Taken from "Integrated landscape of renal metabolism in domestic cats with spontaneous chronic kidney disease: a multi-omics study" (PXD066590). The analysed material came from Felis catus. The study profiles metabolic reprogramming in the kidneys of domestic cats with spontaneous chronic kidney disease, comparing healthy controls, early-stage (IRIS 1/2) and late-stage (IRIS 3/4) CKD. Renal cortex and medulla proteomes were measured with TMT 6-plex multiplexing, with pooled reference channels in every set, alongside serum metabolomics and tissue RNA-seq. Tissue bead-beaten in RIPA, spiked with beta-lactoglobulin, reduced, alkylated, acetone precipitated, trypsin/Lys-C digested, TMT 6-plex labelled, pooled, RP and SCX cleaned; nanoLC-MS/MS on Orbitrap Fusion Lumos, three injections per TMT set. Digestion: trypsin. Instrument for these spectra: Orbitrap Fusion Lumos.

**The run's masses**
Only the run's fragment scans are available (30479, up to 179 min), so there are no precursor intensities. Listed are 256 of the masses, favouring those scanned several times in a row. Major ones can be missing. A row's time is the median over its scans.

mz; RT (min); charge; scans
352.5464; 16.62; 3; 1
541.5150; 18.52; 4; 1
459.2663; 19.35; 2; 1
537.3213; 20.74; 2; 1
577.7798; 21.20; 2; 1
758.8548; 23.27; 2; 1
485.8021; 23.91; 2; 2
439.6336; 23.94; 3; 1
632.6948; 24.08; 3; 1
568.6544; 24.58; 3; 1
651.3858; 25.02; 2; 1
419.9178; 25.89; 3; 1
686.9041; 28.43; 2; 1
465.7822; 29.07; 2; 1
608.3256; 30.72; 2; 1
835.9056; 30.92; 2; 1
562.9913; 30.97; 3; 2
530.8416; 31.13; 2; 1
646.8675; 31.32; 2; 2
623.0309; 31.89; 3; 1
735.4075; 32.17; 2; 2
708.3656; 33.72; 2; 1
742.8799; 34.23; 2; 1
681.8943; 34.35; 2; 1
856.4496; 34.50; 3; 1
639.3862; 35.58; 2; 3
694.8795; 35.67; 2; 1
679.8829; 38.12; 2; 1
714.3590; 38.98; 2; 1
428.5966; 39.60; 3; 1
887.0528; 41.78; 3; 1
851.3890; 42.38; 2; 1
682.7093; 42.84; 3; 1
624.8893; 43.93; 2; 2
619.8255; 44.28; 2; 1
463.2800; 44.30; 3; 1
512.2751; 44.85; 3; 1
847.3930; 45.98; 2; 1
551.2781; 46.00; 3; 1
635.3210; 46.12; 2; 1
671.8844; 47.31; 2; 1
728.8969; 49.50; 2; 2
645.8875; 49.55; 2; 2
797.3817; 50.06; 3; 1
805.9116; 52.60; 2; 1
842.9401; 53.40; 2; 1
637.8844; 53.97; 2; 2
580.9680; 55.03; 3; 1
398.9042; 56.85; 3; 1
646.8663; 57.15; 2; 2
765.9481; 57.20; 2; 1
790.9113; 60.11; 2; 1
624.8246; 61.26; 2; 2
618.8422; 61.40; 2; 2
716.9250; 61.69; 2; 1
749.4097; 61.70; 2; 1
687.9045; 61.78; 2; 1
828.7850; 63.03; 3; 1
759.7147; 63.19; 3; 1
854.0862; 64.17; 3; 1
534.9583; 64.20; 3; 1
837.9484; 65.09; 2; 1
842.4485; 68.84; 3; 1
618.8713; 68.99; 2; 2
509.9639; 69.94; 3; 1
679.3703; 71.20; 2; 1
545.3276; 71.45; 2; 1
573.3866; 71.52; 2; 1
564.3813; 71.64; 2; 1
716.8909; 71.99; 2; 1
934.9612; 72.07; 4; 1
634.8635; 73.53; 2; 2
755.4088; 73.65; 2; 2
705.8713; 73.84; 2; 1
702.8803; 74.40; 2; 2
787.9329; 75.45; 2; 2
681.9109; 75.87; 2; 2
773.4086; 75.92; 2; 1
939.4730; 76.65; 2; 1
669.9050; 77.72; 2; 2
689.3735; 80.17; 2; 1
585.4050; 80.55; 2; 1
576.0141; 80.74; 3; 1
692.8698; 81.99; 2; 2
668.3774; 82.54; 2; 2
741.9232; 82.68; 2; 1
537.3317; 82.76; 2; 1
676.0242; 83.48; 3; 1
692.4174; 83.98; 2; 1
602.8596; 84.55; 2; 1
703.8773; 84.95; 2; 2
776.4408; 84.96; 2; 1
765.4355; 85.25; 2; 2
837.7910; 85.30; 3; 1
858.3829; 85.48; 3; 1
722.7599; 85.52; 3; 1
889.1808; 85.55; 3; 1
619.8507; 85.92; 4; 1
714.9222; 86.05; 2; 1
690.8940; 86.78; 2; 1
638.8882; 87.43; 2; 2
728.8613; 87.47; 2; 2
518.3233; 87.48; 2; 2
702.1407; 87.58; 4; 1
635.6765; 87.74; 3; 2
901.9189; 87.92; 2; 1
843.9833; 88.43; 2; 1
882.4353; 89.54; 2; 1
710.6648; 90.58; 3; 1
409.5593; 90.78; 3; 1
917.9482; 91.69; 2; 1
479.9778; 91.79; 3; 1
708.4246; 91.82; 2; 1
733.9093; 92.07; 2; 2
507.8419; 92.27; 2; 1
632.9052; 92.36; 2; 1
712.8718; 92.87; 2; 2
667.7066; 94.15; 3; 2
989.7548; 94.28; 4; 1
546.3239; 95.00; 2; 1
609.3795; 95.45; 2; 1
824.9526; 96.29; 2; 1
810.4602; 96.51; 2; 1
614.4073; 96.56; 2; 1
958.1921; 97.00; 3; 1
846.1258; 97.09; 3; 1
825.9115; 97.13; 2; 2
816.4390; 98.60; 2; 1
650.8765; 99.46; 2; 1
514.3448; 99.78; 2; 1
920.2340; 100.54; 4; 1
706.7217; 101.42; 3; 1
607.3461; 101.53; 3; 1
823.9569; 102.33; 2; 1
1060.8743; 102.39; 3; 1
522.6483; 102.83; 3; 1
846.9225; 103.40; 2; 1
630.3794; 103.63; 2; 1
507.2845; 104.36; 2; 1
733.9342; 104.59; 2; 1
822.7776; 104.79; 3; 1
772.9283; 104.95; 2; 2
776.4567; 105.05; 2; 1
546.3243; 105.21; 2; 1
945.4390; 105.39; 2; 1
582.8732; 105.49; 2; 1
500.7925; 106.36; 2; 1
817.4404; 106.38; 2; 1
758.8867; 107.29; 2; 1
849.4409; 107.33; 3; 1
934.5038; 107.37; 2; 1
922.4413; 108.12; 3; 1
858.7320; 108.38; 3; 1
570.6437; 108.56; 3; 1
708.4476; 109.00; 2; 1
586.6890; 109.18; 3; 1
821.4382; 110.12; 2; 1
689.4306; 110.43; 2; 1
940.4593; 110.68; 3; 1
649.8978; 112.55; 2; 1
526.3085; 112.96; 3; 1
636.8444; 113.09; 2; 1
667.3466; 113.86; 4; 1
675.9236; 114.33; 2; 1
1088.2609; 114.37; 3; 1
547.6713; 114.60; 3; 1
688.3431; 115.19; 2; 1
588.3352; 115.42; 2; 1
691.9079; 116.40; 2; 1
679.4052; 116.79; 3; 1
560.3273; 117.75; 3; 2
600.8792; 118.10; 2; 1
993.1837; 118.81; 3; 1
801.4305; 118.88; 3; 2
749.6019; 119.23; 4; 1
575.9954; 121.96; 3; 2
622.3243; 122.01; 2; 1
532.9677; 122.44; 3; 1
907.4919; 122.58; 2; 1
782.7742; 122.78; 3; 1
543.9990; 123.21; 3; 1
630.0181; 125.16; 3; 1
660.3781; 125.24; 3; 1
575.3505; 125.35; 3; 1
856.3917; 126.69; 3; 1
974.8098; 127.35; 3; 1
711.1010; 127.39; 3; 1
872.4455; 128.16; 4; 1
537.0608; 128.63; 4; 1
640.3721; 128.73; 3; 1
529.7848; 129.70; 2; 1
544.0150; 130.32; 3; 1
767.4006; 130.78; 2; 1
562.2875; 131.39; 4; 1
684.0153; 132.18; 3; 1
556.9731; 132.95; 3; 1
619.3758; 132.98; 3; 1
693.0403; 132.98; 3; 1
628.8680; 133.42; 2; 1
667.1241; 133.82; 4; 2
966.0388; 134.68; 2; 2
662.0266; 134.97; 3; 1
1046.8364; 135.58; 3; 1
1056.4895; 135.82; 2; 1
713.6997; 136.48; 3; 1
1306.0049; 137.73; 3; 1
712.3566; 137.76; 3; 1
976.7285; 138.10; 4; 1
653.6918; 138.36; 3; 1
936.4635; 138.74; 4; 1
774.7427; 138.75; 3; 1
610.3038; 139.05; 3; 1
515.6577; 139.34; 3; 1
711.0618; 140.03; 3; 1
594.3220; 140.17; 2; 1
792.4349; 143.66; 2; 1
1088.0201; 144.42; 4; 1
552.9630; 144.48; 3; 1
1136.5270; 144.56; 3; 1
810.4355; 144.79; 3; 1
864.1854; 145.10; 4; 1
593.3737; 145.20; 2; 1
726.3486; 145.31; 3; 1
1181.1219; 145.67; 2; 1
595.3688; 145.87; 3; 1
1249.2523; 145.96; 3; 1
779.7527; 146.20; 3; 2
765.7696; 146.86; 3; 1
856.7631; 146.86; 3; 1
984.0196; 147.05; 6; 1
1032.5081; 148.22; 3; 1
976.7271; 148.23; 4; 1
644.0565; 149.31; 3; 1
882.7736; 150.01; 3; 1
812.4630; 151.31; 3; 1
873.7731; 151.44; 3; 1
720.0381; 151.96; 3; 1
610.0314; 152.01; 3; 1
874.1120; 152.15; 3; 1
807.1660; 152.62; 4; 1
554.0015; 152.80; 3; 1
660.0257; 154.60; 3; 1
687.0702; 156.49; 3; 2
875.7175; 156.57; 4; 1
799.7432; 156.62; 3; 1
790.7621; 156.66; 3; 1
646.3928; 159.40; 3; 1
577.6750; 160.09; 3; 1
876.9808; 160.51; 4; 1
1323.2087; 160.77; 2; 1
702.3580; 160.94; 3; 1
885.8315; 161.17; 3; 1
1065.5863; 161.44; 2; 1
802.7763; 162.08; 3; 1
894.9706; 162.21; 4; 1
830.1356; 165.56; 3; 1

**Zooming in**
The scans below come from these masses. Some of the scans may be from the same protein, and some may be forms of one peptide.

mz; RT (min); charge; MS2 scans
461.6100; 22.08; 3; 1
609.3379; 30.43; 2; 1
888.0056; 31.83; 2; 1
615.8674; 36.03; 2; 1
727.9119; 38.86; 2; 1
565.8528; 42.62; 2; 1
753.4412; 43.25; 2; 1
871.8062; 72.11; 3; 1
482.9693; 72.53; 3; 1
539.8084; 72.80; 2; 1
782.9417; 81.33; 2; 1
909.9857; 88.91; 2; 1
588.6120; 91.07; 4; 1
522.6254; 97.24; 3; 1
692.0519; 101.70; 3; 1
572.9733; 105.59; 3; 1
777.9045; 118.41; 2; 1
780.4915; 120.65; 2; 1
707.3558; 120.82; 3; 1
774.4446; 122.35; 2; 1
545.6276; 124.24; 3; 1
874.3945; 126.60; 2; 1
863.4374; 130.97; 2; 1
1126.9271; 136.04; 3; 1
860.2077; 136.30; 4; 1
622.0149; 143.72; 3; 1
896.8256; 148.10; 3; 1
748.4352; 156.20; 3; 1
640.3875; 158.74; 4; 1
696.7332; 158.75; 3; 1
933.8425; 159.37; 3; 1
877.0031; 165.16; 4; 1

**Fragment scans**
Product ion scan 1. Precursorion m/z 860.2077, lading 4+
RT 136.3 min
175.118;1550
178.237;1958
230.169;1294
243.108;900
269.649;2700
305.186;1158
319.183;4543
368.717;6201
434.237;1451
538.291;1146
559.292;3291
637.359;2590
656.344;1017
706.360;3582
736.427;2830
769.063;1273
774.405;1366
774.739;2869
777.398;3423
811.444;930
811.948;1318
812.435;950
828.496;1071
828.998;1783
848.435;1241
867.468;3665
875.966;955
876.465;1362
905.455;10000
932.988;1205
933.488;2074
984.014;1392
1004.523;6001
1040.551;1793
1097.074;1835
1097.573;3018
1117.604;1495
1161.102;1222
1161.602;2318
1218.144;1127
Annotation: 175.118 -> y1; 559.292 -> y6; 706.360 -> y7; 777.398 -> y8; 848.435 -> y9; 905.455 -> y10; 1004.523 -> y11; 1117.604 -> y12; 538.291 -> b3; 269.649 -> b3(2+); 637.359 -> b4; 319.183 -> b4(2+); 736.427 -> b5; 368.717 -> b5(2+); 867.468 -> b6; 434.237 -> b6(2+); 811.444 -> b11(2+); 875.966 -> b12(2+); 932.988 -> b13(2+); 1097.074 -> b16(2+); 1161.102 -> b17(2+); 774.405 -> b17(3+); 243.108 -> internal-NQ; 230.169 -> tag ion; 774.739 -> b17(3+) M+1; 811.948 -> b11(2+) M+1; 876.465 -> b12(2+) M+1; 933.488 -> b13(2+) M+1; 1097.573 -> b16(2+) M+1; 1161.602 -> b17(2+) M+1
Potential peptides:
* [TMT6plex]-NHGVVMPDANK[TMT6plex]ENTLNQLVGAAFGAAGQR (99%)
Protein: methylmalonate-semialdehyde dehydrogenase (CoA acylating) (ALDH6A1, A0ABI8AAA9)

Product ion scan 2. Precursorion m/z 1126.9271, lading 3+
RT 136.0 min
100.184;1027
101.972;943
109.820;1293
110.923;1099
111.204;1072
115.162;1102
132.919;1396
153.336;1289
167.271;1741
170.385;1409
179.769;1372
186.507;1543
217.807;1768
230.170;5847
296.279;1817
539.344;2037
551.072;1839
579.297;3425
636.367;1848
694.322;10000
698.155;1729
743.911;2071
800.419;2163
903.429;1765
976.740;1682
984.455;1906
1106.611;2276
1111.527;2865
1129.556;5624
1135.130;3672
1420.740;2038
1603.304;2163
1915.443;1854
Annotation: 539.344 -> y2; 800.419 -> y4; 1129.556 -> y7; 743.911 -> y8(2+); 579.297 -> b3; 694.322 -> b4; 1111.527 -> b8; 1420.740 -> b22(2+); 230.170 -> tag ion
Potential peptides:
* [TMT6plex]-GYEN[Deamidated]GNFVGPTIISNVK[TMT6plex]PTMTC[Carbamidomethyl]YK[TMT6plex] (90%)
Protein: methylmalonate-semialdehyde dehydrogenase (CoA acylating) (ALDH6A1, A0ABI8AAA9)

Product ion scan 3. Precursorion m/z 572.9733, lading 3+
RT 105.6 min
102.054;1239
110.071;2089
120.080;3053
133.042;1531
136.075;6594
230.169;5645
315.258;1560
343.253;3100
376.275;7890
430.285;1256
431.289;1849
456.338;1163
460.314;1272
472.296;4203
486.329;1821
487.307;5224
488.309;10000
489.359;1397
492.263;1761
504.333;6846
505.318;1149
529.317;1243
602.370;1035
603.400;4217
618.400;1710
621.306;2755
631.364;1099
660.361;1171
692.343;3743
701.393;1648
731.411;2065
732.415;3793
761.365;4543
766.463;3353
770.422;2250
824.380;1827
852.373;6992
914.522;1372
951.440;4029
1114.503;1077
Annotation: 376.275 -> y1; 504.333 -> y2; 603.400 -> y3; 766.463 -> y4; 492.263 -> b2; 621.306 -> b3; 692.343 -> b4; 852.373 -> b5; 951.440 -> b6; 1114.503 -> b7; 487.307 -> y2-NH3; 824.380 -> a5; 102.054 -> immonium E; 120.080 -> immonium F; 133.042 -> immonium C(cam); 136.075 -> immonium Y; 230.169 -> tag ion
Potential peptides:
* [TMT6plex]-FDEAC[Carbamidomethyl]VYVQK[TMT6plex] (99%)
Protein: Tetratricopeptide repeat domain 19 (TTC19, A0ABI7ZL88)

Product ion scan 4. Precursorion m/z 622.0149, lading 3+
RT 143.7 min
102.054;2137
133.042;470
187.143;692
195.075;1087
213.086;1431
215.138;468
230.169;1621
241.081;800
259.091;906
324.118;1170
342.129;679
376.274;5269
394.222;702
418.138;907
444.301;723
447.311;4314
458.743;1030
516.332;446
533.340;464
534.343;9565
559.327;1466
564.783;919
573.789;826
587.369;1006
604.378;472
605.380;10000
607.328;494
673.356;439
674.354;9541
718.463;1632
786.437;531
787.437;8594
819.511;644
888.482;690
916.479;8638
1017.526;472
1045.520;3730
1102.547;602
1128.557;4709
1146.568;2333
Annotation: 376.274 -> y1; 447.311 -> y2; 534.343 -> y3; 605.380 -> y4; 718.463 -> y5; 819.511 -> y6; 444.301 -> b2; 559.327 -> b3; 674.354 -> b4; 787.437 -> b5; 916.479 -> b6; 1045.520 -> b7; 1146.568 -> b8; 516.332 -> y3-H2O; 587.369 -> y4-H2O; 1128.557 -> b8-H2O; 888.482 -> a6; 1017.526 -> a7; 187.143 -> internal-TL-CO; 215.138 -> internal-TL; 241.081 -> internal-EE-H2O; 259.091 -> internal-EE; 102.054 -> immonium E; 230.169 -> tag ion
Potential peptides:
* [TMT6plex]-TIDDLEETLASAK[TMT6plex] (99%)
Protein: Tropomyosin 2 (TPM2, A0ABI7X2V9)

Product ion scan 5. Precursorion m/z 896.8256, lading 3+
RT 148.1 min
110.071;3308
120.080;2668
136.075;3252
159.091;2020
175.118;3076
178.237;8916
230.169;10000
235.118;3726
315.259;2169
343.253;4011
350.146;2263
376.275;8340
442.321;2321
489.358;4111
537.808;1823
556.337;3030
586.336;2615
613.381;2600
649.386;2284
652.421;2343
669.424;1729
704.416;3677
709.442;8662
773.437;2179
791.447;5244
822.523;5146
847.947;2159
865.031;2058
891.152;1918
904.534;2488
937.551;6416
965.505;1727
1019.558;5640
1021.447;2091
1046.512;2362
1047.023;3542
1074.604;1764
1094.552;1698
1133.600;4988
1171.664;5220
Annotation: 376.275 -> y1; 489.358 -> y2; 652.421 -> y3; 709.442 -> y4; 822.523 -> y5; 937.551 -> y6; 1074.604 -> y7; 537.808 -> y7(2+); 1171.664 -> y8; 586.336 -> y8(2+); 343.253 -> b1; 442.321 -> b2; 704.416 -> b4; 791.447 -> b5; 904.534 -> b6; 1019.558 -> b7; 1133.600 -> b8; 773.437 -> b5-H2O; 315.259 -> a1; 891.152 -> precursor-NH3(3+); 235.118 -> internal-PH; 350.146 -> internal-PHD; 110.071 -> immonium H; 120.080 -> immonium F; 136.075 -> immonium Y; 230.169 -> tag ion
Potential peptides:
* [TMT6plex]-IVFDSIDNLEAAPHDIGYIK[TMT6plex] (99%)
Protein: N-acetyl-D-glucosamine kinase (NAGK, A0ABI7XPT4)

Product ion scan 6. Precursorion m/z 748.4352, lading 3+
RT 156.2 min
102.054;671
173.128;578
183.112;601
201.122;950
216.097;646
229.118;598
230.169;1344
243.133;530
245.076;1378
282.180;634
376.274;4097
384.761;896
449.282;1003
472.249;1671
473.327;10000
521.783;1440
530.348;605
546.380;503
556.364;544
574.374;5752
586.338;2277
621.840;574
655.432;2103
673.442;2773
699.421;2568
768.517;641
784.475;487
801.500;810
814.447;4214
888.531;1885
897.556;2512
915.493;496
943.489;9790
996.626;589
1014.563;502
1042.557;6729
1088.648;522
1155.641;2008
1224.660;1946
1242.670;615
Annotation: 376.274 -> y1; 473.327 -> y2; 574.374 -> y3; 673.442 -> y4; 801.500 -> y5; 888.531 -> y6; 1088.648 -> y8; 586.338 -> b3; 699.421 -> b4; 814.447 -> b5; 943.489 -> b6; 1042.557 -> b7; 1155.641 -> b8; 1242.670 -> b9; 556.364 -> y3-H2O; 655.432 -> y4-H2O; 784.475 -> y5-NH3; 1224.660 -> b9-H2O; 915.493 -> a6; 1014.563 -> a7; 173.128 -> internal-IS-CO; 183.112 -> internal-IS-H2O; 201.122 -> internal-IS; 216.097 -> internal-SQ; 229.118 -> internal-LD; 243.133 -> internal-EI; 245.076 -> internal-DE; 102.054 -> immonium E; 230.169 -> tag ion
Potential peptides:
* [TMT6plex]-NEILDEVISLSQVTPK[TMT6plex] (99%)
Protein: Dynamin-like GTPase OPA1, mitochondrial (OPA1, A0ABI7ZJL2)

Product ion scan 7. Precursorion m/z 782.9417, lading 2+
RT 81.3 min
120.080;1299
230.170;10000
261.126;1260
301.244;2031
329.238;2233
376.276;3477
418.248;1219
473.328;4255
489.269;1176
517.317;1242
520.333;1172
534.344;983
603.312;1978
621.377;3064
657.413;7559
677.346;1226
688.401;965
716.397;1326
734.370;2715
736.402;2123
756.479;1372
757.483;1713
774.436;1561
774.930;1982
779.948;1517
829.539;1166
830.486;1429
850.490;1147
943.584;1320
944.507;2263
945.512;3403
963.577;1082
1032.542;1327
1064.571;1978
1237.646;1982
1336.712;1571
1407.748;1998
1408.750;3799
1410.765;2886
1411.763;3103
Annotation: 376.276 -> y1; 534.344 -> y3; 621.377 -> y4; 736.402 -> y5; 329.238 -> b1; 489.269 -> b2; 603.312 -> b3; 716.397 -> b4; 944.507 -> b6; 517.317 -> y3-NH3; 301.244 -> a1; 688.401 -> a4; 774.436 -> precursor-NH3(2+); 230.170 -> tag ion
Potential peptides:
* [TMT6plex]-VC[Carbamidomethyl]NLIDSGTK[TMT6plex] (99%)
Protein: methylmalonate-semialdehyde dehydrogenase (CoA acylating) (ALDH6A1, A0ABI8AAA9)

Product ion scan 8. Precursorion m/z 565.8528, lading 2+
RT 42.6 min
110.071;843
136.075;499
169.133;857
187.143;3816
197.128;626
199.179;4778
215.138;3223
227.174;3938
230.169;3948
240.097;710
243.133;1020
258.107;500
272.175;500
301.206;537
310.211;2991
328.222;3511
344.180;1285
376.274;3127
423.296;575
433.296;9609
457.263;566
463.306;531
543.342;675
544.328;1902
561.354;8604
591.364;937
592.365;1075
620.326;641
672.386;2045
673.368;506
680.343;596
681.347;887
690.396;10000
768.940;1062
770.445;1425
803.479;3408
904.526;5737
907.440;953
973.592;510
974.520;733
Annotation: 376.274 -> y1; 433.296 -> y2; 561.354 -> y3; 690.396 -> y4; 803.479 -> y5; 904.526 -> y6; 227.174 -> b2; 328.222 -> b3; 543.342 -> y3-H2O; 544.328 -> y3-NH3; 672.386 -> y4-H2O; 673.368 -> y4-NH3; 310.211 -> b3-H2O; 423.296 -> b4-H2O; 199.179 -> a2; 187.143 -> internal-IT-CO; 197.128 -> internal-IT-H2O; 215.138 -> internal-IT; 240.097 -> internal-EQ-H2O; 243.133 -> internal-LE; 258.107 -> internal-EQ; 344.180 -> internal-TLE; 457.263 -> internal-ITLE; 230.169 -> tag ion
Potential peptides:
* LITLEQGK[TMT6plex] (99%)
Protein: methylmalonate-semialdehyde dehydrogenase (CoA acylating) (ALDH6A1, A0ABI8AAA9)

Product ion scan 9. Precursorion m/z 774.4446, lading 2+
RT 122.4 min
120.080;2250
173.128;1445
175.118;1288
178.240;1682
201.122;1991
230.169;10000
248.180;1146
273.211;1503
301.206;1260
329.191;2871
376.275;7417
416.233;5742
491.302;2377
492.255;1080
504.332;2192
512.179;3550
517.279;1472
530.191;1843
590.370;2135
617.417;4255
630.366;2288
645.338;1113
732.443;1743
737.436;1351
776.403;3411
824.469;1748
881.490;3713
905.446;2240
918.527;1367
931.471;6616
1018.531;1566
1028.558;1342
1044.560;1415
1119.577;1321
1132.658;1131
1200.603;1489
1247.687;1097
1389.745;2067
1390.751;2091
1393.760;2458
Annotation: 376.275 -> y1; 504.332 -> y2; 617.417 -> y3; 732.443 -> y4; 918.527 -> y5; 1132.658 -> y7; 1247.687 -> y8; 301.206 -> b1; 416.233 -> b2; 517.279 -> b3; 630.366 -> b4; 931.471 -> b6; 1044.560 -> b7; 273.211 -> a1; 230.169 -> tag ion
Potential peptides:
* [TMT6plex]-ADTLWDIQK[TMT6plex] (99%)
Protein: L-lactate dehydrogenase (LDHB, A0ABI7YQD8)

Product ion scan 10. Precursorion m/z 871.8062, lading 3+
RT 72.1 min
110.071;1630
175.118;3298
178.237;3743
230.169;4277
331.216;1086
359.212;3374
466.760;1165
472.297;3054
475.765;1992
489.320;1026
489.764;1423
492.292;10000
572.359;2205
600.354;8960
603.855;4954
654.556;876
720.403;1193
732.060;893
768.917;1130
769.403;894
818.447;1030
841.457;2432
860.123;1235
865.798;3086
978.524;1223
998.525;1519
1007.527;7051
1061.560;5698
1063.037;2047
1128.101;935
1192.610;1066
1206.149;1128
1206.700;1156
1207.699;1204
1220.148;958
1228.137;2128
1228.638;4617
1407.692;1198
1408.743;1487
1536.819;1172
Annotation: 175.118 -> y1; 492.292 -> y4; 720.403 -> y6; 1206.700 -> y8; 603.855 -> y8(2+); 1536.819 -> y11; 768.917 -> y11(2+); 818.447 -> y12(2+); 1007.527 -> y16(2+); 1128.101 -> y18(2+); 359.212 -> b1; 472.297 -> b2; 600.354 -> b3; 841.457 -> b6; 978.524 -> b7; 489.764 -> b7(2+); 1407.692 -> b11; 1061.560 -> b15(2+); 1220.148 -> b18(2+); 998.525 -> y16-H2O(2+); 1063.037 -> y17-NH3(2+); 331.216 -> a1; 572.359 -> a3; 865.798 -> precursor-H2O(3+); 110.071 -> immonium H; 230.169 -> tag ion; 1207.699 -> y8 M+1
Potential peptides:
* [TMT6plex]-ELQPGSHVQSDK[TMT6plex]EIDAFVR (99%)
Protein: Choline dehydrogenase (CHDH, A0ABI7ZAN6)

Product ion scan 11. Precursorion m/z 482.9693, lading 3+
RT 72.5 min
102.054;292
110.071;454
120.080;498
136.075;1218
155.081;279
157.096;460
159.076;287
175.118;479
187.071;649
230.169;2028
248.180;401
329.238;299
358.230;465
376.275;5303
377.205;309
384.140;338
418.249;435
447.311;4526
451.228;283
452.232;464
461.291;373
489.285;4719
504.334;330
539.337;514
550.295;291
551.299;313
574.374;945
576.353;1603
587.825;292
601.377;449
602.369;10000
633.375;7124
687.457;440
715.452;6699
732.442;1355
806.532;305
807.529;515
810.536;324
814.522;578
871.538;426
Annotation: 376.275 -> y1; 447.311 -> y2; 576.353 -> y3; 633.375 -> y4; 732.442 -> y5; 418.249 -> b2; 489.285 -> b3; 602.369 -> b4; 715.452 -> b5; 814.522 -> b6; 871.538 -> b7; 461.291 -> a3; 574.374 -> a4; 687.457 -> a5; 157.096 -> internal-VG; 159.076 -> internal-GE-CO; 187.071 -> internal-GE; 102.054 -> immonium E; 230.169 -> tag ion
Potential peptides:
* [TMT6plex]-STAILVGEAK[TMT6plex] (99%)
Protein: methylmalonate-semialdehyde dehydrogenase (CoA acylating) (ALDH6A1, A0ABI8AAA9)

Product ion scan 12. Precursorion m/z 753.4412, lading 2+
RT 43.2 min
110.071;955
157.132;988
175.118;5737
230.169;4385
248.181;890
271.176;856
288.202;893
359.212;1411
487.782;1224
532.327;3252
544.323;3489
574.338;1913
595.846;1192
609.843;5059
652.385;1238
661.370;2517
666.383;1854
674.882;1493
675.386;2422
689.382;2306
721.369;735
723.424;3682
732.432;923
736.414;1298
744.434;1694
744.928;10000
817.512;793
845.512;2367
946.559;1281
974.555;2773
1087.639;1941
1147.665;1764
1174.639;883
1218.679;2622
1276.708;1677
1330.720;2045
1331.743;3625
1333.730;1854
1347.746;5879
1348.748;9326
Annotation: 175.118 -> y1; 288.202 -> y2; 532.327 -> y4; 661.370 -> y5; 1147.665 -> y7; 574.338 -> y7(2+); 359.212 -> b1; 845.512 -> b3; 974.555 -> b4; 487.782 -> b4(2+); 1087.639 -> b5; 544.323 -> b5(2+); 1218.679 -> b6; 609.843 -> b6(2+); 666.383 -> b7(2+); 271.176 -> y2-NH3; 817.512 -> a3; 946.559 -> a4; 744.434 -> precursor-H2O(2+); 744.928 -> precursor-NH3(2+); 230.169 -> tag ion
Potential peptides:
* [TMT6plex]-EK[TMT6plex]EELMLR (99%)
Protein: FERM domain-containing protein (EZR, A0ABI7YAT5)

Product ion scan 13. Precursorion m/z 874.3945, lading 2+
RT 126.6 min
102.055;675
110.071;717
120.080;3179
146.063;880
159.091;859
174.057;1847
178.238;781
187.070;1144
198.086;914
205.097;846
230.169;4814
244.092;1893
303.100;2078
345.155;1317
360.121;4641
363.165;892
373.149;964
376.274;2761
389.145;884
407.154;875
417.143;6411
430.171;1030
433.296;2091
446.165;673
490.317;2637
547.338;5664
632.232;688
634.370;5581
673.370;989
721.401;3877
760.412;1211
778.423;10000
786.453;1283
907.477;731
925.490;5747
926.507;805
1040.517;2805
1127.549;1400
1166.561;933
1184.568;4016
Annotation: 376.274 -> y1; 433.296 -> y2; 490.317 -> y3; 547.338 -> y4; 634.370 -> y5; 721.401 -> y6; 778.423 -> y7; 925.490 -> y8; 1040.517 -> y9; 1127.549 -> y10; 1184.568 -> y11; 174.057 -> b1; 303.100 -> b2; 360.121 -> b3; 417.143 -> b4; 760.412 -> y7-H2O; 907.477 -> y8-H2O; 1166.561 -> y11-H2O; 146.063 -> a1; 389.145 -> a4; 187.070 -> internal-EG; 205.097 -> internal-GF; 244.092 -> internal-EGG; 407.154 -> internal-FGSD; 102.055 -> immonium E; 120.080 -> immonium F; 230.169 -> tag ion
Potential peptides:
* [Acetyl]-MEGGFGSDFGSSGGGK[TMT6plex] (99%)
Protein: Mitochondrial import inner membrane translocase subunit (TIMM13, A0ABI7YMX0)

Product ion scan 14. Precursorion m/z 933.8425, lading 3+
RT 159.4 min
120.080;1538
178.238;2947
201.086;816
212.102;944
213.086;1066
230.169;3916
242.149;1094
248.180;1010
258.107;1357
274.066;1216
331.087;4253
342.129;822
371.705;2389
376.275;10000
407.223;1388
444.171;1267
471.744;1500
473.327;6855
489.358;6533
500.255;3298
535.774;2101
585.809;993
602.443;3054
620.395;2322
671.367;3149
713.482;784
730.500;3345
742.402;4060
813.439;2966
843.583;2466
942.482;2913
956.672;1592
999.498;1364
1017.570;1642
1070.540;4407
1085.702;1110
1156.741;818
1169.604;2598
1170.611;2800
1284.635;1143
Annotation: 376.275 -> y1; 489.358 -> y2; 602.443 -> y3; 730.500 -> y4; 843.583 -> y5; 956.672 -> y6; 1085.702 -> y7; 1156.741 -> y8; 671.367 -> b6; 742.402 -> b7; 813.439 -> b8; 942.482 -> b9; 999.498 -> b10; 1070.540 -> b11; 1169.604 -> b12; 1284.635 -> b13; 201.086 -> internal-AE; 242.149 -> internal-IQ; 258.107 -> internal-AEG; 230.169 -> tag ion; 1170.611 -> b12 M+1
Potential peptides:
* [TMT6plex]-QGAGGAAAEGAVDETEAEIIQLLK[TMT6plex] (99%)
Protein: Tetratricopeptide repeat domain 19 (TTC19, A0ABI7ZL88)

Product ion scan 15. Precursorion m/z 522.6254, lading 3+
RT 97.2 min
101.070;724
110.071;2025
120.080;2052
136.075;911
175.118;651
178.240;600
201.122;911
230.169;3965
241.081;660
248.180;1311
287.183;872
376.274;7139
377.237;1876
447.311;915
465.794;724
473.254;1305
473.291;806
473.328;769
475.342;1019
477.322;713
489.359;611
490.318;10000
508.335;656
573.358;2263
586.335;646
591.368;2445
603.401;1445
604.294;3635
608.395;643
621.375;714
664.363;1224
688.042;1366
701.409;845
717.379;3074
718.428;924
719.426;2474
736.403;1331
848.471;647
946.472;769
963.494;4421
Against scan 7, this peptide measures about 0.99 Da heavier. Shared peaks include scan 7's y1, y4 and y5. Moved by the same mass: that scan's b3 to 604.294, b4 to 717.379.
Annotation: 376.274 -> y1; 477.322 -> y2; 621.375 -> y4; 736.403 -> y5; 604.294 -> b3; 717.379 -> b4; 230.169 -> tag ion
Potential peptides:
* [TMT6plex]-VC[Carbamidomethyl]N[Deamidated]LIDSGTK[TMT6plex] (98%)
Protein: methylmalonate-semialdehyde dehydrogenase (CoA acylating) (ALDH6A1, A0ABI8AAA9)

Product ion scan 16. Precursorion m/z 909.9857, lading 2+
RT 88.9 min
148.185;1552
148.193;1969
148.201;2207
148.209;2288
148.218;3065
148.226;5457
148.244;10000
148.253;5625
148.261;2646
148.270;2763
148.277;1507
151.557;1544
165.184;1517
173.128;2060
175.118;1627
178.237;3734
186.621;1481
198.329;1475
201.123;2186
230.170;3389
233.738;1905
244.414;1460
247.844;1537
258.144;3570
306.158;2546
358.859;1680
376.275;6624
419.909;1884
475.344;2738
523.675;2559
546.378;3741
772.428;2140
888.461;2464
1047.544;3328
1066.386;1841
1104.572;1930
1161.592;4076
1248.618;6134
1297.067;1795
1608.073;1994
Annotation: 376.275 -> y1; 475.344 -> y2; 546.378 -> y3; 1047.544 -> y7; 1104.572 -> y8; 1161.592 -> y9; 1248.618 -> y10; 201.123 -> b2; 258.144 -> b3; 173.128 -> a2; 230.170 -> tag ion
Potential peptides:
* SLGLSLSGGEQEDAVK[TMT6plex] (99%)
Protein: N-acetyl-D-glucosamine kinase (NAGK, A0ABI7XPT4)

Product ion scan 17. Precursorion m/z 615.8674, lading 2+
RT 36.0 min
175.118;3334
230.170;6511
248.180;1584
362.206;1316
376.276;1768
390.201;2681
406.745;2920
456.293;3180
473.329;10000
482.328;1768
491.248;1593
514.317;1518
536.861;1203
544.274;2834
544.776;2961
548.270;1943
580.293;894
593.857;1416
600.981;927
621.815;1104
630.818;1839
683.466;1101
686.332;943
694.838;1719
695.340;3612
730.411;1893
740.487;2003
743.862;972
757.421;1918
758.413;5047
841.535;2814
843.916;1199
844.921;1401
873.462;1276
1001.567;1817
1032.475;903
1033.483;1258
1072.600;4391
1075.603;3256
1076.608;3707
Annotation: 376.276 -> y1; 473.329 -> y2; 683.466 -> y4; 740.487 -> y5; 841.535 -> y6; 390.201 -> b1; 491.248 -> b2; 548.270 -> b3; 758.413 -> b5; 362.206 -> a1; 730.411 -> a5; 230.170 -> tag ion
Potential peptides:
* [TMT6plex]-C[Carbamidomethyl]TGPLPK[TMT6plex] (99%)
Protein: Sorting nexin (SNX9, A0ABI7XMS9)

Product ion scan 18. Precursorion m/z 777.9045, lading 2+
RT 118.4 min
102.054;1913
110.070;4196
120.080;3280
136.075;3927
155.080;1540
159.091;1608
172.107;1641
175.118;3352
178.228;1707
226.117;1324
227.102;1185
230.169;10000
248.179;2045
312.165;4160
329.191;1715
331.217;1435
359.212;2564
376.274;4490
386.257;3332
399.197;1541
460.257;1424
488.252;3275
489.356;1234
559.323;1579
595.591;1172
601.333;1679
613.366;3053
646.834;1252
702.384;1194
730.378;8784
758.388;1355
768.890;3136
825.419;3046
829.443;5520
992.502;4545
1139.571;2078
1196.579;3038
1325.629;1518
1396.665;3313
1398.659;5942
Annotation: 175.118 -> y1; 329.191 -> y3; 825.419 -> y7; 1196.579 -> y10; 359.212 -> b1; 488.252 -> b2; 601.333 -> b3; 730.378 -> b4; 829.443 -> b5; 992.502 -> b6; 1139.571 -> b7; 312.165 -> y3-NH3; 399.197 -> y4-NH3; 331.217 -> a1; 460.257 -> a2; 702.384 -> a4; 768.890 -> precursor-H2O(2+); 155.080 -> internal-PG; 102.054 -> immonium E; 120.080 -> immonium F; 136.075 -> immonium Y; 230.169 -> tag ion
Potential peptides:
* [TMT6plex]-EELEVYFSPGR (99%)
Protein: GP-PDE domain-containing protein (TRIB1, A0ABI7ZV15)

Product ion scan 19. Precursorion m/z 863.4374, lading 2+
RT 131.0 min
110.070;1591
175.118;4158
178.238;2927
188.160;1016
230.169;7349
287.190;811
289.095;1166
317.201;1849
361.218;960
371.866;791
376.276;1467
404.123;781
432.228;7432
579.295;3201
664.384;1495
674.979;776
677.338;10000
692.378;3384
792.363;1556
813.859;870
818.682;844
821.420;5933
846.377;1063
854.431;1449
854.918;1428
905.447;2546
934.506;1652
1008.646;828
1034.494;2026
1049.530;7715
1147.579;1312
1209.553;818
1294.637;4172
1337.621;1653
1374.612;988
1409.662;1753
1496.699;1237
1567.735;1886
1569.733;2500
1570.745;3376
Annotation: 175.118 -> y1; 677.338 -> y5; 792.363 -> y6; 905.447 -> y7; 1034.494 -> y8; 1147.579 -> y9; 1294.637 -> y10; 1409.662 -> y11; 317.201 -> b1; 432.228 -> b2; 579.295 -> b3; 692.378 -> b4; 821.420 -> b5; 934.506 -> b6; 1049.530 -> b7; 1209.553 -> b8; 1337.621 -> b9; 664.384 -> a4; 854.431 -> precursor-H2O(2+); 854.918 -> precursor-NH3(2+); 289.095 -> internal-C[Carbamidomethyl]Q; 404.123 -> internal-DC[Carbamidomethyl]Q; 230.169 -> tag ion
Potential peptides:
* [TMT6plex]-SDFLELDC[Carbamidomethyl]QLTR (99%)
Protein: GP-PDE domain-containing protein (TRIB1, A0ABI7ZV15)

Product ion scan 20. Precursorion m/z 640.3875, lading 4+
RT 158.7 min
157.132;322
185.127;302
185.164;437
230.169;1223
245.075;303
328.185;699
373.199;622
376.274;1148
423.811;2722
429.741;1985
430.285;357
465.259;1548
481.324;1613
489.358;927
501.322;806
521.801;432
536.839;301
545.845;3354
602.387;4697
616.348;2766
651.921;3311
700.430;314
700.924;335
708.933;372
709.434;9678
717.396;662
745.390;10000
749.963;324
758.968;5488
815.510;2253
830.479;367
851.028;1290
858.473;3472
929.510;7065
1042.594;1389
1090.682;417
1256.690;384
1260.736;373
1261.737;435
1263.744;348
Annotation: 376.274 -> y1; 489.358 -> y2; 423.811 -> y3(2+); 481.324 -> y4(2+); 1090.682 -> y5; 545.845 -> y5(2+); 602.387 -> y6(2+); 651.921 -> y7(2+); 709.434 -> y8(2+); 758.968 -> y9(2+); 815.510 -> y10(2+); 851.028 -> y11(2+); 430.285 -> b2; 501.322 -> b3; 616.348 -> b4; 745.390 -> b5; 858.473 -> b6; 929.510 -> b7; 1042.594 -> b8; 1256.690 -> b10; 536.839 -> y5-H2O(2+); 700.430 -> y8-H2O(2+); 700.924 -> y8-NH3(2+); 749.963 -> y9-H2O(2+); 717.396 -> a5; 830.479 -> a6; 157.132 -> internal-LA-CO; 185.127 -> internal-LA; 245.075 -> internal-DE; 328.185 -> internal-LVD; 230.169 -> tag ion
Potential peptides:
* [TMT6plex]-SLADELALVDVLEDK[TMT6plex]LK[TMT6plex] (99%)
Protein: L-lactate dehydrogenase (LDHB, A0ABI7YQD8)

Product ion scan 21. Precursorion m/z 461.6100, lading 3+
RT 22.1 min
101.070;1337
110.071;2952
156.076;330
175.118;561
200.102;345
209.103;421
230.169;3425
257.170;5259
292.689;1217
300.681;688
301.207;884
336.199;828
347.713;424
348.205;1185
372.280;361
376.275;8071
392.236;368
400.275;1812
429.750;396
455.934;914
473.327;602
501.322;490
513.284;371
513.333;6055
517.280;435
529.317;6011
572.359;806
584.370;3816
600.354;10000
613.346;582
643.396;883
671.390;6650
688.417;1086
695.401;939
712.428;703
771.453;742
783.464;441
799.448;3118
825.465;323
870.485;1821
Annotation: 376.275 -> y1; 513.333 -> y2; 257.170 -> y2(2+); 584.370 -> y3; 292.689 -> y3(2+); 712.428 -> y4; 783.464 -> y5; 392.236 -> y5(2+); 301.207 -> b1; 400.275 -> b2; 529.317 -> b3; 600.354 -> b4; 671.390 -> b5; 799.448 -> b6; 870.485 -> b7; 695.401 -> y4-NH3; 348.205 -> y4-NH3(2+); 372.280 -> a2; 501.322 -> a3; 572.359 -> a4; 643.396 -> a5; 771.453 -> a6; 455.934 -> precursor-NH3(3+); 200.102 -> internal-AQ; 209.103 -> internal-AH; 101.070 -> immonium Q; 110.071 -> immonium H; 230.169 -> tag ion
Potential peptides:
* [TMT6plex]-AVEAAQAHK[TMT6plex] (99%)
Protein: alanine transaminase (GPT2, A0ABI7W8L2)

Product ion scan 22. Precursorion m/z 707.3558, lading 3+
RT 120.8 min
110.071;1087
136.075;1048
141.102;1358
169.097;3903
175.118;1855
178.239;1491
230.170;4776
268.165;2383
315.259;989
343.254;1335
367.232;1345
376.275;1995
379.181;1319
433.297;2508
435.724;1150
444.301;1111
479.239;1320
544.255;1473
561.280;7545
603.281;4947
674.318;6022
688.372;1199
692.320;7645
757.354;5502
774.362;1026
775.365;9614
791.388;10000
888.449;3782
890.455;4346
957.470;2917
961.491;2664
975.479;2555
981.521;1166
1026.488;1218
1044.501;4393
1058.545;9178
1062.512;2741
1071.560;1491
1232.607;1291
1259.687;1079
Annotation: 175.118 -> y1; 561.280 -> y5; 692.320 -> y6; 791.388 -> y7; 890.455 -> y8; 961.491 -> y9; 1058.545 -> y10; 1232.607 -> y12; 603.281 -> b3; 674.318 -> b4; 775.365 -> b5; 888.449 -> b6; 975.479 -> b7; 1062.512 -> b8; 544.255 -> y5-NH3; 774.362 -> y7-NH3; 757.354 -> b5-H2O; 957.470 -> b7-H2O; 1044.501 -> b8-H2O; 141.102 -> internal-PA-CO; 169.097 -> internal-PA; 268.165 -> internal-PAV; 367.232 -> internal-PAVV; 230.170 -> tag ion
Potential peptides:
* [TMT6plex]-EEDATLSSPAVVMPTMGR (99%)
Protein: methylmalonate-semialdehyde dehydrogenase (CoA acylating) (ALDH6A1, A0ABI8AAA9)

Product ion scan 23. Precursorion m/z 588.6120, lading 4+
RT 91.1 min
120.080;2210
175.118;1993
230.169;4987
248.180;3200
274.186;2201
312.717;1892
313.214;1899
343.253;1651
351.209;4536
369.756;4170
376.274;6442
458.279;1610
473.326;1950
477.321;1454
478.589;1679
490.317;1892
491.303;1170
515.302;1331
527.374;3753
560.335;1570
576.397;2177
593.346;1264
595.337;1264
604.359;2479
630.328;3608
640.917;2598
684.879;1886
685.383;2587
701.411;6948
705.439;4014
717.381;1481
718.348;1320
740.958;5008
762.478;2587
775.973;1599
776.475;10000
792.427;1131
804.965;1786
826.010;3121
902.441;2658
Annotation: 376.274 -> y1; 490.317 -> y2; 604.359 -> y3; 701.411 -> y4; 351.209 -> y4(2+); 343.253 -> b1; 527.374 -> b3; 576.397 -> b7(2+); 640.917 -> b8(2+); 705.439 -> b9(2+); 740.958 -> b10(2+); 776.475 -> b11(2+); 826.010 -> b12(2+); 230.169 -> tag ion
Potential peptides:
* [TMT6plex]-LIAPVAK[TMT6plex]EEAAVPNNK[TMT6plex] (99%)
Protein: L-lactate dehydrogenase (LDHB, A0ABI7YQD8)

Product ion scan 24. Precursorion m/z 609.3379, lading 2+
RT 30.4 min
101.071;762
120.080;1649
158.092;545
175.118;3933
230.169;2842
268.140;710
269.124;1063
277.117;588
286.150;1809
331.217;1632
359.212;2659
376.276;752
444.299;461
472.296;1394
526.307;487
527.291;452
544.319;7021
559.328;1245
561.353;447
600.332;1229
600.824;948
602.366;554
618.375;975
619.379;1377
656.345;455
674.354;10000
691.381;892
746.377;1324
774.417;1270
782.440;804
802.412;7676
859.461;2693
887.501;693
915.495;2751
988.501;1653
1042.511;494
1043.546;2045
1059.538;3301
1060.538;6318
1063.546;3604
Annotation: 175.118 -> y1; 544.319 -> y4; 746.377 -> y6; 859.461 -> y7; 359.212 -> b1; 472.296 -> b2; 559.328 -> b3; 674.354 -> b4; 802.412 -> b5; 915.495 -> b6; 1043.546 -> b7; 158.092 -> y1-NH3; 286.150 -> y2-NH3; 526.307 -> y4-H2O; 527.291 -> y4-NH3; 656.345 -> b4-H2O; 331.217 -> a1; 444.299 -> a2; 774.417 -> a5; 887.501 -> a6; 600.332 -> precursor-H2O(2+); 600.824 -> precursor-NH3(2+); 101.071 -> immonium Q; 230.169 -> tag ion
Potential peptides:
* [TMT6plex]-ELSDQIQR (99%)
Protein: FERM domain-containing protein (EZR, A0ABI7YAT5)

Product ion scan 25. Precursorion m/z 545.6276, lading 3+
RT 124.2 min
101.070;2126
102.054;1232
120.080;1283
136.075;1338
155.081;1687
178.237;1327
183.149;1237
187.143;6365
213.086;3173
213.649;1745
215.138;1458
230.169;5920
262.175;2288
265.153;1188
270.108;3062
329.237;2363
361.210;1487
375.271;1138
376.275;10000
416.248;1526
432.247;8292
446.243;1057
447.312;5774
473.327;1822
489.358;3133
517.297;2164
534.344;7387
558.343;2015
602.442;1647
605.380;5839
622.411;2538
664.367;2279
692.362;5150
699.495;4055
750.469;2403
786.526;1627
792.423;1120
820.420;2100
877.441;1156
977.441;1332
Relative to scan 4, this peptide measures about 229.16 Da lighter. Shared peaks include scan 4's y1, y2, y3 and y4. Shifted by that mass: scan 4's b2 to 215.138.
Annotation: 376.275 -> y1; 447.312 -> y2; 534.344 -> y3; 605.380 -> y4; 215.138 -> b2; 187.143 -> a2; 102.054 -> immonium E; 230.169 -> tag ion
Potential peptides:
* TIDDLEETLASAK[TMT6plex] (90%)
Protein: Tropomyosin 2 (TPM2, A0ABI7X2V9)

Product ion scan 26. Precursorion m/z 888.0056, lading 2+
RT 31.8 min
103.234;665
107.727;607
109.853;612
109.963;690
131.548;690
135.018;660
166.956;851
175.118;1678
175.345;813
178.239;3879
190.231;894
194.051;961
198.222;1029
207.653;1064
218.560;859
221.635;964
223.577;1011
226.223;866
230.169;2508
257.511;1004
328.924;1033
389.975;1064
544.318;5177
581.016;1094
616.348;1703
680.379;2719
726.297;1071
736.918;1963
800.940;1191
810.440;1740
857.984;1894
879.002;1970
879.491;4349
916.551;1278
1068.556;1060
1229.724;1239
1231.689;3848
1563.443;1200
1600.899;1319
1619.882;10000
Relative to scan 24, the neutral mass is about 557.34 Da heavier. Recurring here: scan 24's y1 and y4. Moved by the same mass: scan 24's b1 to 916.551 (b4 here), b4 to 1231.689 (b7 here), b7 to 1600.899 (b10 here).
Annotation: 175.118 -> y1; 544.318 -> y4; 916.551 -> b4; 1231.689 -> b7; 616.348 -> b7(2+); 680.379 -> b8(2+); 736.918 -> b9(2+); 1600.899 -> b10; 800.940 -> b10(2+); 879.002 -> precursor-H2O(2+); 879.491 -> precursor-NH3(2+); 230.169 -> tag ion
Potential peptides:
* [TMT6plex]-AEK[TMT6plex]ELSDQIQR (90%)
Protein: FERM domain-containing protein (EZR, A0ABI7YAT5)

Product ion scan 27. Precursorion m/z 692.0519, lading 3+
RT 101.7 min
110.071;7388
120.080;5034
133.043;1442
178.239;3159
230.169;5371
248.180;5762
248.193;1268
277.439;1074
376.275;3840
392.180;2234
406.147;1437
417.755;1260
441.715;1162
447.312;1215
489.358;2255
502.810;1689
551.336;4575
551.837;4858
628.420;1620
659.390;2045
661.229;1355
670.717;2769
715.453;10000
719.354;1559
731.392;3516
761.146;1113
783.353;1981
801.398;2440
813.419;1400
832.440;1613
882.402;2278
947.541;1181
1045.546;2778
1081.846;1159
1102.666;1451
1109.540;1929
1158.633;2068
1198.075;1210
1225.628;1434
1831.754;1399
Annotation: 376.275 -> y1; 489.358 -> y2; 715.453 -> y4; 783.353 -> b5; 1109.540 -> b8; 417.755 -> y5-H2O(2+); 719.354 -> b5-CH4SO; 1045.546 -> b8-CH4SO; 1158.633 -> b9-CH4SO; 670.717 -> precursor-CH4SO(3+); 110.071 -> immonium H; 230.169 -> tag ion
Potential peptides:
* [TMT6plex]-GGYM[Oxidation]EVINLHPEIK[TMT6plex] (90%)
Protein: alanine transaminase (GPT2, A0ABI7W8L2)

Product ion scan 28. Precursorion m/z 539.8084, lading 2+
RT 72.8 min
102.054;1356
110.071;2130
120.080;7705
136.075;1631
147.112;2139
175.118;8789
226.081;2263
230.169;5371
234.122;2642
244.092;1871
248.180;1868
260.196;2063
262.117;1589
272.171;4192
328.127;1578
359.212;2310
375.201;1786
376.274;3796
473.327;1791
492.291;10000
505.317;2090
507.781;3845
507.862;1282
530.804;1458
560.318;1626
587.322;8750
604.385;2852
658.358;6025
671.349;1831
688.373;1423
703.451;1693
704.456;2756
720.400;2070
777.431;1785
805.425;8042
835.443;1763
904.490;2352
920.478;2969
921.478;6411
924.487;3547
Against scan 10, the neutral mass is about 1534.79 Da lighter. The peaks in common include that scan's b1, y1, y4 and y6.
Annotation: 175.118 -> y1; 492.291 -> y4; 720.400 -> y6; 359.212 -> b1; 587.322 -> b3; 658.358 -> b4; 805.425 -> b5; 904.490 -> b6; 777.431 -> a5; 530.804 -> precursor-H2O(2+); 102.054 -> immonium E; 120.080 -> immonium F; 230.169 -> tag ion
Potential peptides:
* [TMT6plex]-EIDAFVR (90%)
Protein: Choline dehydrogenase (CHDH, A0ABI7ZAN6)

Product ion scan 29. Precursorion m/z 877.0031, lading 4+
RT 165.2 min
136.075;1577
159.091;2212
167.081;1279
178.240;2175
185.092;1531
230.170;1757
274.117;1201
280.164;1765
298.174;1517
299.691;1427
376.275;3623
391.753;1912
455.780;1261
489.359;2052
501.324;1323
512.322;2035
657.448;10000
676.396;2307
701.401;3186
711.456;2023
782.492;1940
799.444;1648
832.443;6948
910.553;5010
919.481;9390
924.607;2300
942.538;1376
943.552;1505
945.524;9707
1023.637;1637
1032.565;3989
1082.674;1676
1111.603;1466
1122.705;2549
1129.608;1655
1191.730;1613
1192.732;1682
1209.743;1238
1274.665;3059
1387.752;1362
Annotation: 376.275 -> y1; 489.359 -> y2; 657.448 -> y4; 924.607 -> y7; 1082.674 -> y9; 501.324 -> b3; 711.456 -> b5; 782.492 -> b6; 910.553 -> b7; 1023.637 -> b8; 1122.705 -> b9; 1209.743 -> b10; 1191.730 -> b10-H2O; 280.164 -> internal-PSI-H2O; 298.174 -> internal-PSI; 159.091 -> immonium W; 230.170 -> tag ion; 1192.732 -> b10-H2O M+1
Potential peptides:
* [TMT6plex]-GLTPLAQIVSWSQVGVEPSIMGTGPIPAIK[TMT6plex] (90%)
Protein: Acetyl-CoA acetyltransferase 2 (HMGCLL1, A0ABI7Z4M2)

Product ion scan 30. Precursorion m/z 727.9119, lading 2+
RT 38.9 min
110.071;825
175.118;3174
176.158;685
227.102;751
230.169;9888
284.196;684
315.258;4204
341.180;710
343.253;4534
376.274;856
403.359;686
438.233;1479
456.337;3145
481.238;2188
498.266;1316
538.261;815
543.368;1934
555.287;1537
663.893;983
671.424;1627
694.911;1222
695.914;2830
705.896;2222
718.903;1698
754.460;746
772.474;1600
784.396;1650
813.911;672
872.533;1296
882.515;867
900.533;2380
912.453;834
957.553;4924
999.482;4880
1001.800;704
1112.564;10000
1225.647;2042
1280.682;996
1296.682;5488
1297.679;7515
Annotation: 175.118 -> y1; 498.266 -> y4; 555.287 -> y5; 784.396 -> y7; 912.453 -> y8; 999.482 -> y9; 1112.564 -> y10; 343.253 -> b1; 456.337 -> b2; 543.368 -> b3; 671.424 -> b4; 772.474 -> b5; 900.533 -> b6; 957.553 -> b7; 481.238 -> y4-NH3; 538.261 -> y5-NH3; 754.460 -> b5-H2O; 882.515 -> b6-H2O; 315.258 -> a1; 872.533 -> a6; 718.903 -> precursor-H2O(2+); 227.102 -> internal-PE; 230.169 -> tag ion
Potential peptides:
* [TMT6plex]-ILSQTQGPPER (99%)
Protein: Xylulose kinase (XYLB, A0ABI7WP69)

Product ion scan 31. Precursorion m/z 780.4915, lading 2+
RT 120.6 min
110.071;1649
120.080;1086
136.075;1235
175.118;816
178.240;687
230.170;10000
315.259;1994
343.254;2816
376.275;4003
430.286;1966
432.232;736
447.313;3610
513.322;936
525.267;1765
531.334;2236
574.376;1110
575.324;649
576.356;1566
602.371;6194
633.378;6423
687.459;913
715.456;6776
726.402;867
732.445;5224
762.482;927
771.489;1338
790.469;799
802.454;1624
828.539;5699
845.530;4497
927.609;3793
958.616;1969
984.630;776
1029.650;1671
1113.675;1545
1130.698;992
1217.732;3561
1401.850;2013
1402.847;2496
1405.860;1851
Compared with scan 11, this peptide measures about 113.08 Da heavier. Recurring here: that scan's y1, y2, y3, y4 and y5. Moved by the same mass: that scan's b2 to 531.334 (b3 here), b3 to 602.371 (b4 here), b4 to 715.456 (b5 here), b5 to 828.539 (b6 here), b6 to 927.609 (b7 here).
Annotation: 376.275 -> y1; 447.313 -> y2; 576.356 -> y3; 633.378 -> y4; 732.445 -> y5; 845.530 -> y6; 958.616 -> y7; 1029.650 -> y8; 1130.698 -> y9; 1217.732 -> y10; 343.254 -> b1; 430.286 -> b2; 531.334 -> b3; 602.371 -> b4; 715.456 -> b5; 828.539 -> b6; 927.609 -> b7; 984.630 -> b8; 1113.675 -> b9; 513.322 -> b3-H2O; 315.259 -> a1; 574.376 -> a4; 687.459 -> a5; 771.489 -> precursor-H2O(2+); 230.170 -> tag ion
Potential peptides:
* [TMT6plex]-LSTAILVGEAK[TMT6plex] (99%)
Protein: methylmalonate-semialdehyde dehydrogenase (CoA acylating) (ALDH6A1, A0ABI8AAA9)

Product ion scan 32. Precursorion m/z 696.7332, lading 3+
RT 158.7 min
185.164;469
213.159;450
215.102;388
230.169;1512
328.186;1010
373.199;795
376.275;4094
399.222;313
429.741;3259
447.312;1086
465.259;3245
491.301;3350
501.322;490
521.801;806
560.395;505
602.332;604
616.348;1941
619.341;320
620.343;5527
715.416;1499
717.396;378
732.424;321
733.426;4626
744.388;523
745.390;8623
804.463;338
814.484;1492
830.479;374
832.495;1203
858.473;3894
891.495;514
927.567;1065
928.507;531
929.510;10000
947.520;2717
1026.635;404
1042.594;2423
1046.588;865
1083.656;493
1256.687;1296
Compared with scan 20, this peptide measures about 470.34 Da lighter. The peaks in common include scan 20's b3, b4, b5, b6, b7, b8, b10 and y1. Moved by the same mass: that scan's y5 to 620.343 (y3 here).
Annotation: 376.275 -> y1; 491.301 -> y2; 620.343 -> y3; 733.426 -> y4; 832.495 -> y5; 947.520 -> y6; 1046.588 -> y7; 501.322 -> b3; 616.348 -> b4; 745.390 -> b5; 858.473 -> b6; 929.510 -> b7; 1042.594 -> b8; 1256.687 -> b10; 602.332 -> y3-H2O; 715.416 -> y4-H2O; 814.484 -> y5-H2O; 465.259 -> y6-H2O(2+); 717.396 -> a5; 830.479 -> a6; 185.164 -> internal-LV-CO; 213.159 -> internal-LV; 215.102 -> internal-VD; 328.186 -> internal-LVD; 399.222 -> internal-ALVD; 230.169 -> tag ion
Potential peptides:
* [TMT6plex]-SLADELALVDVLEDK[TMT6plex] (99%)
Protein: L-lactate dehydrogenase (LDHB, A0ABI7YQD8)

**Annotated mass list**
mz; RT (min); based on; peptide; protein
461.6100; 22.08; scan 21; [TMT6plex]-AVEAAQAHK[TMT6plex]; GPT2
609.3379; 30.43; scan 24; [TMT6plex]-ELSDQIQR; EZR
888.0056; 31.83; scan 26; [TMT6plex]-AEK[TMT6plex]ELSDQIQR; EZR
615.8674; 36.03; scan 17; [TMT6plex]-C[Carbamidomethyl]TGPLPK[TMT6plex]; SNX9
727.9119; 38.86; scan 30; [TMT6plex]-ILSQTQGPPER; XYLB
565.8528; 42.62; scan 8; LITLEQGK[TMT6plex]; ALDH6A1
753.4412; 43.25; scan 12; [TMT6plex]-EK[TMT6plex]EELMLR; EZR
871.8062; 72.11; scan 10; [TMT6plex]-ELQPGSHVQSDK[TMT6plex]EIDAFVR; CHDH
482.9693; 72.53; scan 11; [TMT6plex]-STAILVGEAK[TMT6plex]; ALDH6A1
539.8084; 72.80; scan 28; [TMT6plex]-EIDAFVR; CHDH
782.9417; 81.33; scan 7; [TMT6plex]-VC[Carbamidomethyl]NLIDSGTK[TMT6plex]; ALDH6A1
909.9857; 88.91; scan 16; SLGLSLSGGEQEDAVK[TMT6plex]; NAGK
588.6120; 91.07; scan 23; [TMT6plex]-LIAPVAK[TMT6plex]EEAAVPNNK[TMT6plex]; LDHB
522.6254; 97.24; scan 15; [TMT6plex]-VC[Carbamidomethyl]N[Deamidated]LIDSGTK[TMT6plex]; ALDH6A1
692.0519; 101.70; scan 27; [TMT6plex]-GGYM[Oxidation]EVINLHPEIK[TMT6plex]; GPT2
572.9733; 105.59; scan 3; [TMT6plex]-FDEAC[Carbamidomethyl]VYVQK[TMT6plex]; TTC19
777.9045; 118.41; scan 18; [TMT6plex]-EELEVYFSPGR; TRIB1
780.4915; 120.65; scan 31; [TMT6plex]-LSTAILVGEAK[TMT6plex]; ALDH6A1
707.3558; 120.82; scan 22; [TMT6plex]-EEDATLSSPAVVMPTMGR; ALDH6A1
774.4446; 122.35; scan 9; [TMT6plex]-ADTLWDIQK[TMT6plex]; LDHB
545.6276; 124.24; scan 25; TIDDLEETLASAK[TMT6plex]; TPM2
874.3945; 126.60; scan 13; [Acetyl]-MEGGFGSDFGSSGGGK[TMT6plex]; TIMM13
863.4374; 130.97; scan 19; [TMT6plex]-SDFLELDC[Carbamidomethyl]QLTR; TRIB1
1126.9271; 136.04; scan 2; [TMT6plex]-GYEN[Deamidated]GNFVGPTIISNVK[TMT6plex]PTMTC[Carbamidomethyl]YK[TMT6plex]; ALDH6A1
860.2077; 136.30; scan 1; [TMT6plex]-NHGVVMPDANK[TMT6plex]ENTLNQLVGAAFGAAGQR; ALDH6A1
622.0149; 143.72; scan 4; [TMT6plex]-TIDDLEETLASAK[TMT6plex]; TPM2
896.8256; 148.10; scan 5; [TMT6plex]-IVFDSIDNLEAAPHDIGYIK[TMT6plex]; NAGK
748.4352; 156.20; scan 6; [TMT6plex]-NEILDEVISLSQVTPK[TMT6plex]; OPA1
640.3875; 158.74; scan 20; [TMT6plex]-SLADELALVDVLEDK[TMT6plex]LK[TMT6plex]; LDHB
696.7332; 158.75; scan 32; [TMT6plex]-SLADELALVDVLEDK[TMT6plex]; LDHB
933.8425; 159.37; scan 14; [TMT6plex]-QGAGGAAAEGAVDETEAEIIQLLK[TMT6plex]; TTC19
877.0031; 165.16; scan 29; [TMT6plex]-GLTPLAQIVSWSQVGVEPSIMGTGPIPAIK[TMT6plex]; HMGCLL1

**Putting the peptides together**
- Scans 1, 2, 7, 8, 11, 15, 22 and 31: 7 peptides of methylmalonate-semialdehyde dehydrogenase (CoA acylating) (ALDH6A1, A0ABI8AAA9). These scans cover residues 157-164, 323-351, 355-365, 402-411, 427-450 and 553-570 of its 570 residues.
- Scans 3 and 14: 2 peptides of Tetratricopeptide repeat domain 19 (TTC19, A0ABI7ZL88). These scans cover residues 80-103 and 297-306 of its 377 residues.
- Scans 5 and 16: 2 peptides of N-acetyl-D-glucosamine kinase (NAGK, A0ABI7XPT4). These scans cover residues 70-85 and 166-185 of its 344 residues.
- Scans 9, 20, 23 and 32: 4 peptides of L-lactate dehydrogenase (LDHB, A0ABI7YQD8). These scans cover residues 25-40, 61-77 and 338-346 of its 351 residues.
- Scans 10 and 28: 2 peptides of Choline dehydrogenase (CHDH, A0ABI7ZAN6). These scans cover residues 515-533 of its 624 residues.
- Scans 12, 24 and 26: 3 peptides of FERM domain-containing protein (EZR, A0ABI7YAT5). These scans cover residues 343-350 and 361-371 of its 586 residues.
- Scans 18 and 19: 2 peptides of GP-PDE domain-containing protein (TRIB1, A0ABI7ZV15). These scans cover residues 67-78 and 113-123 of its 318 residues.
- Scans 21 and 27: 2 peptides of alanine transaminase (GPT2, A0ABI7W8L2). These scans cover residues 508-521 and 608-616 of its 724 residues.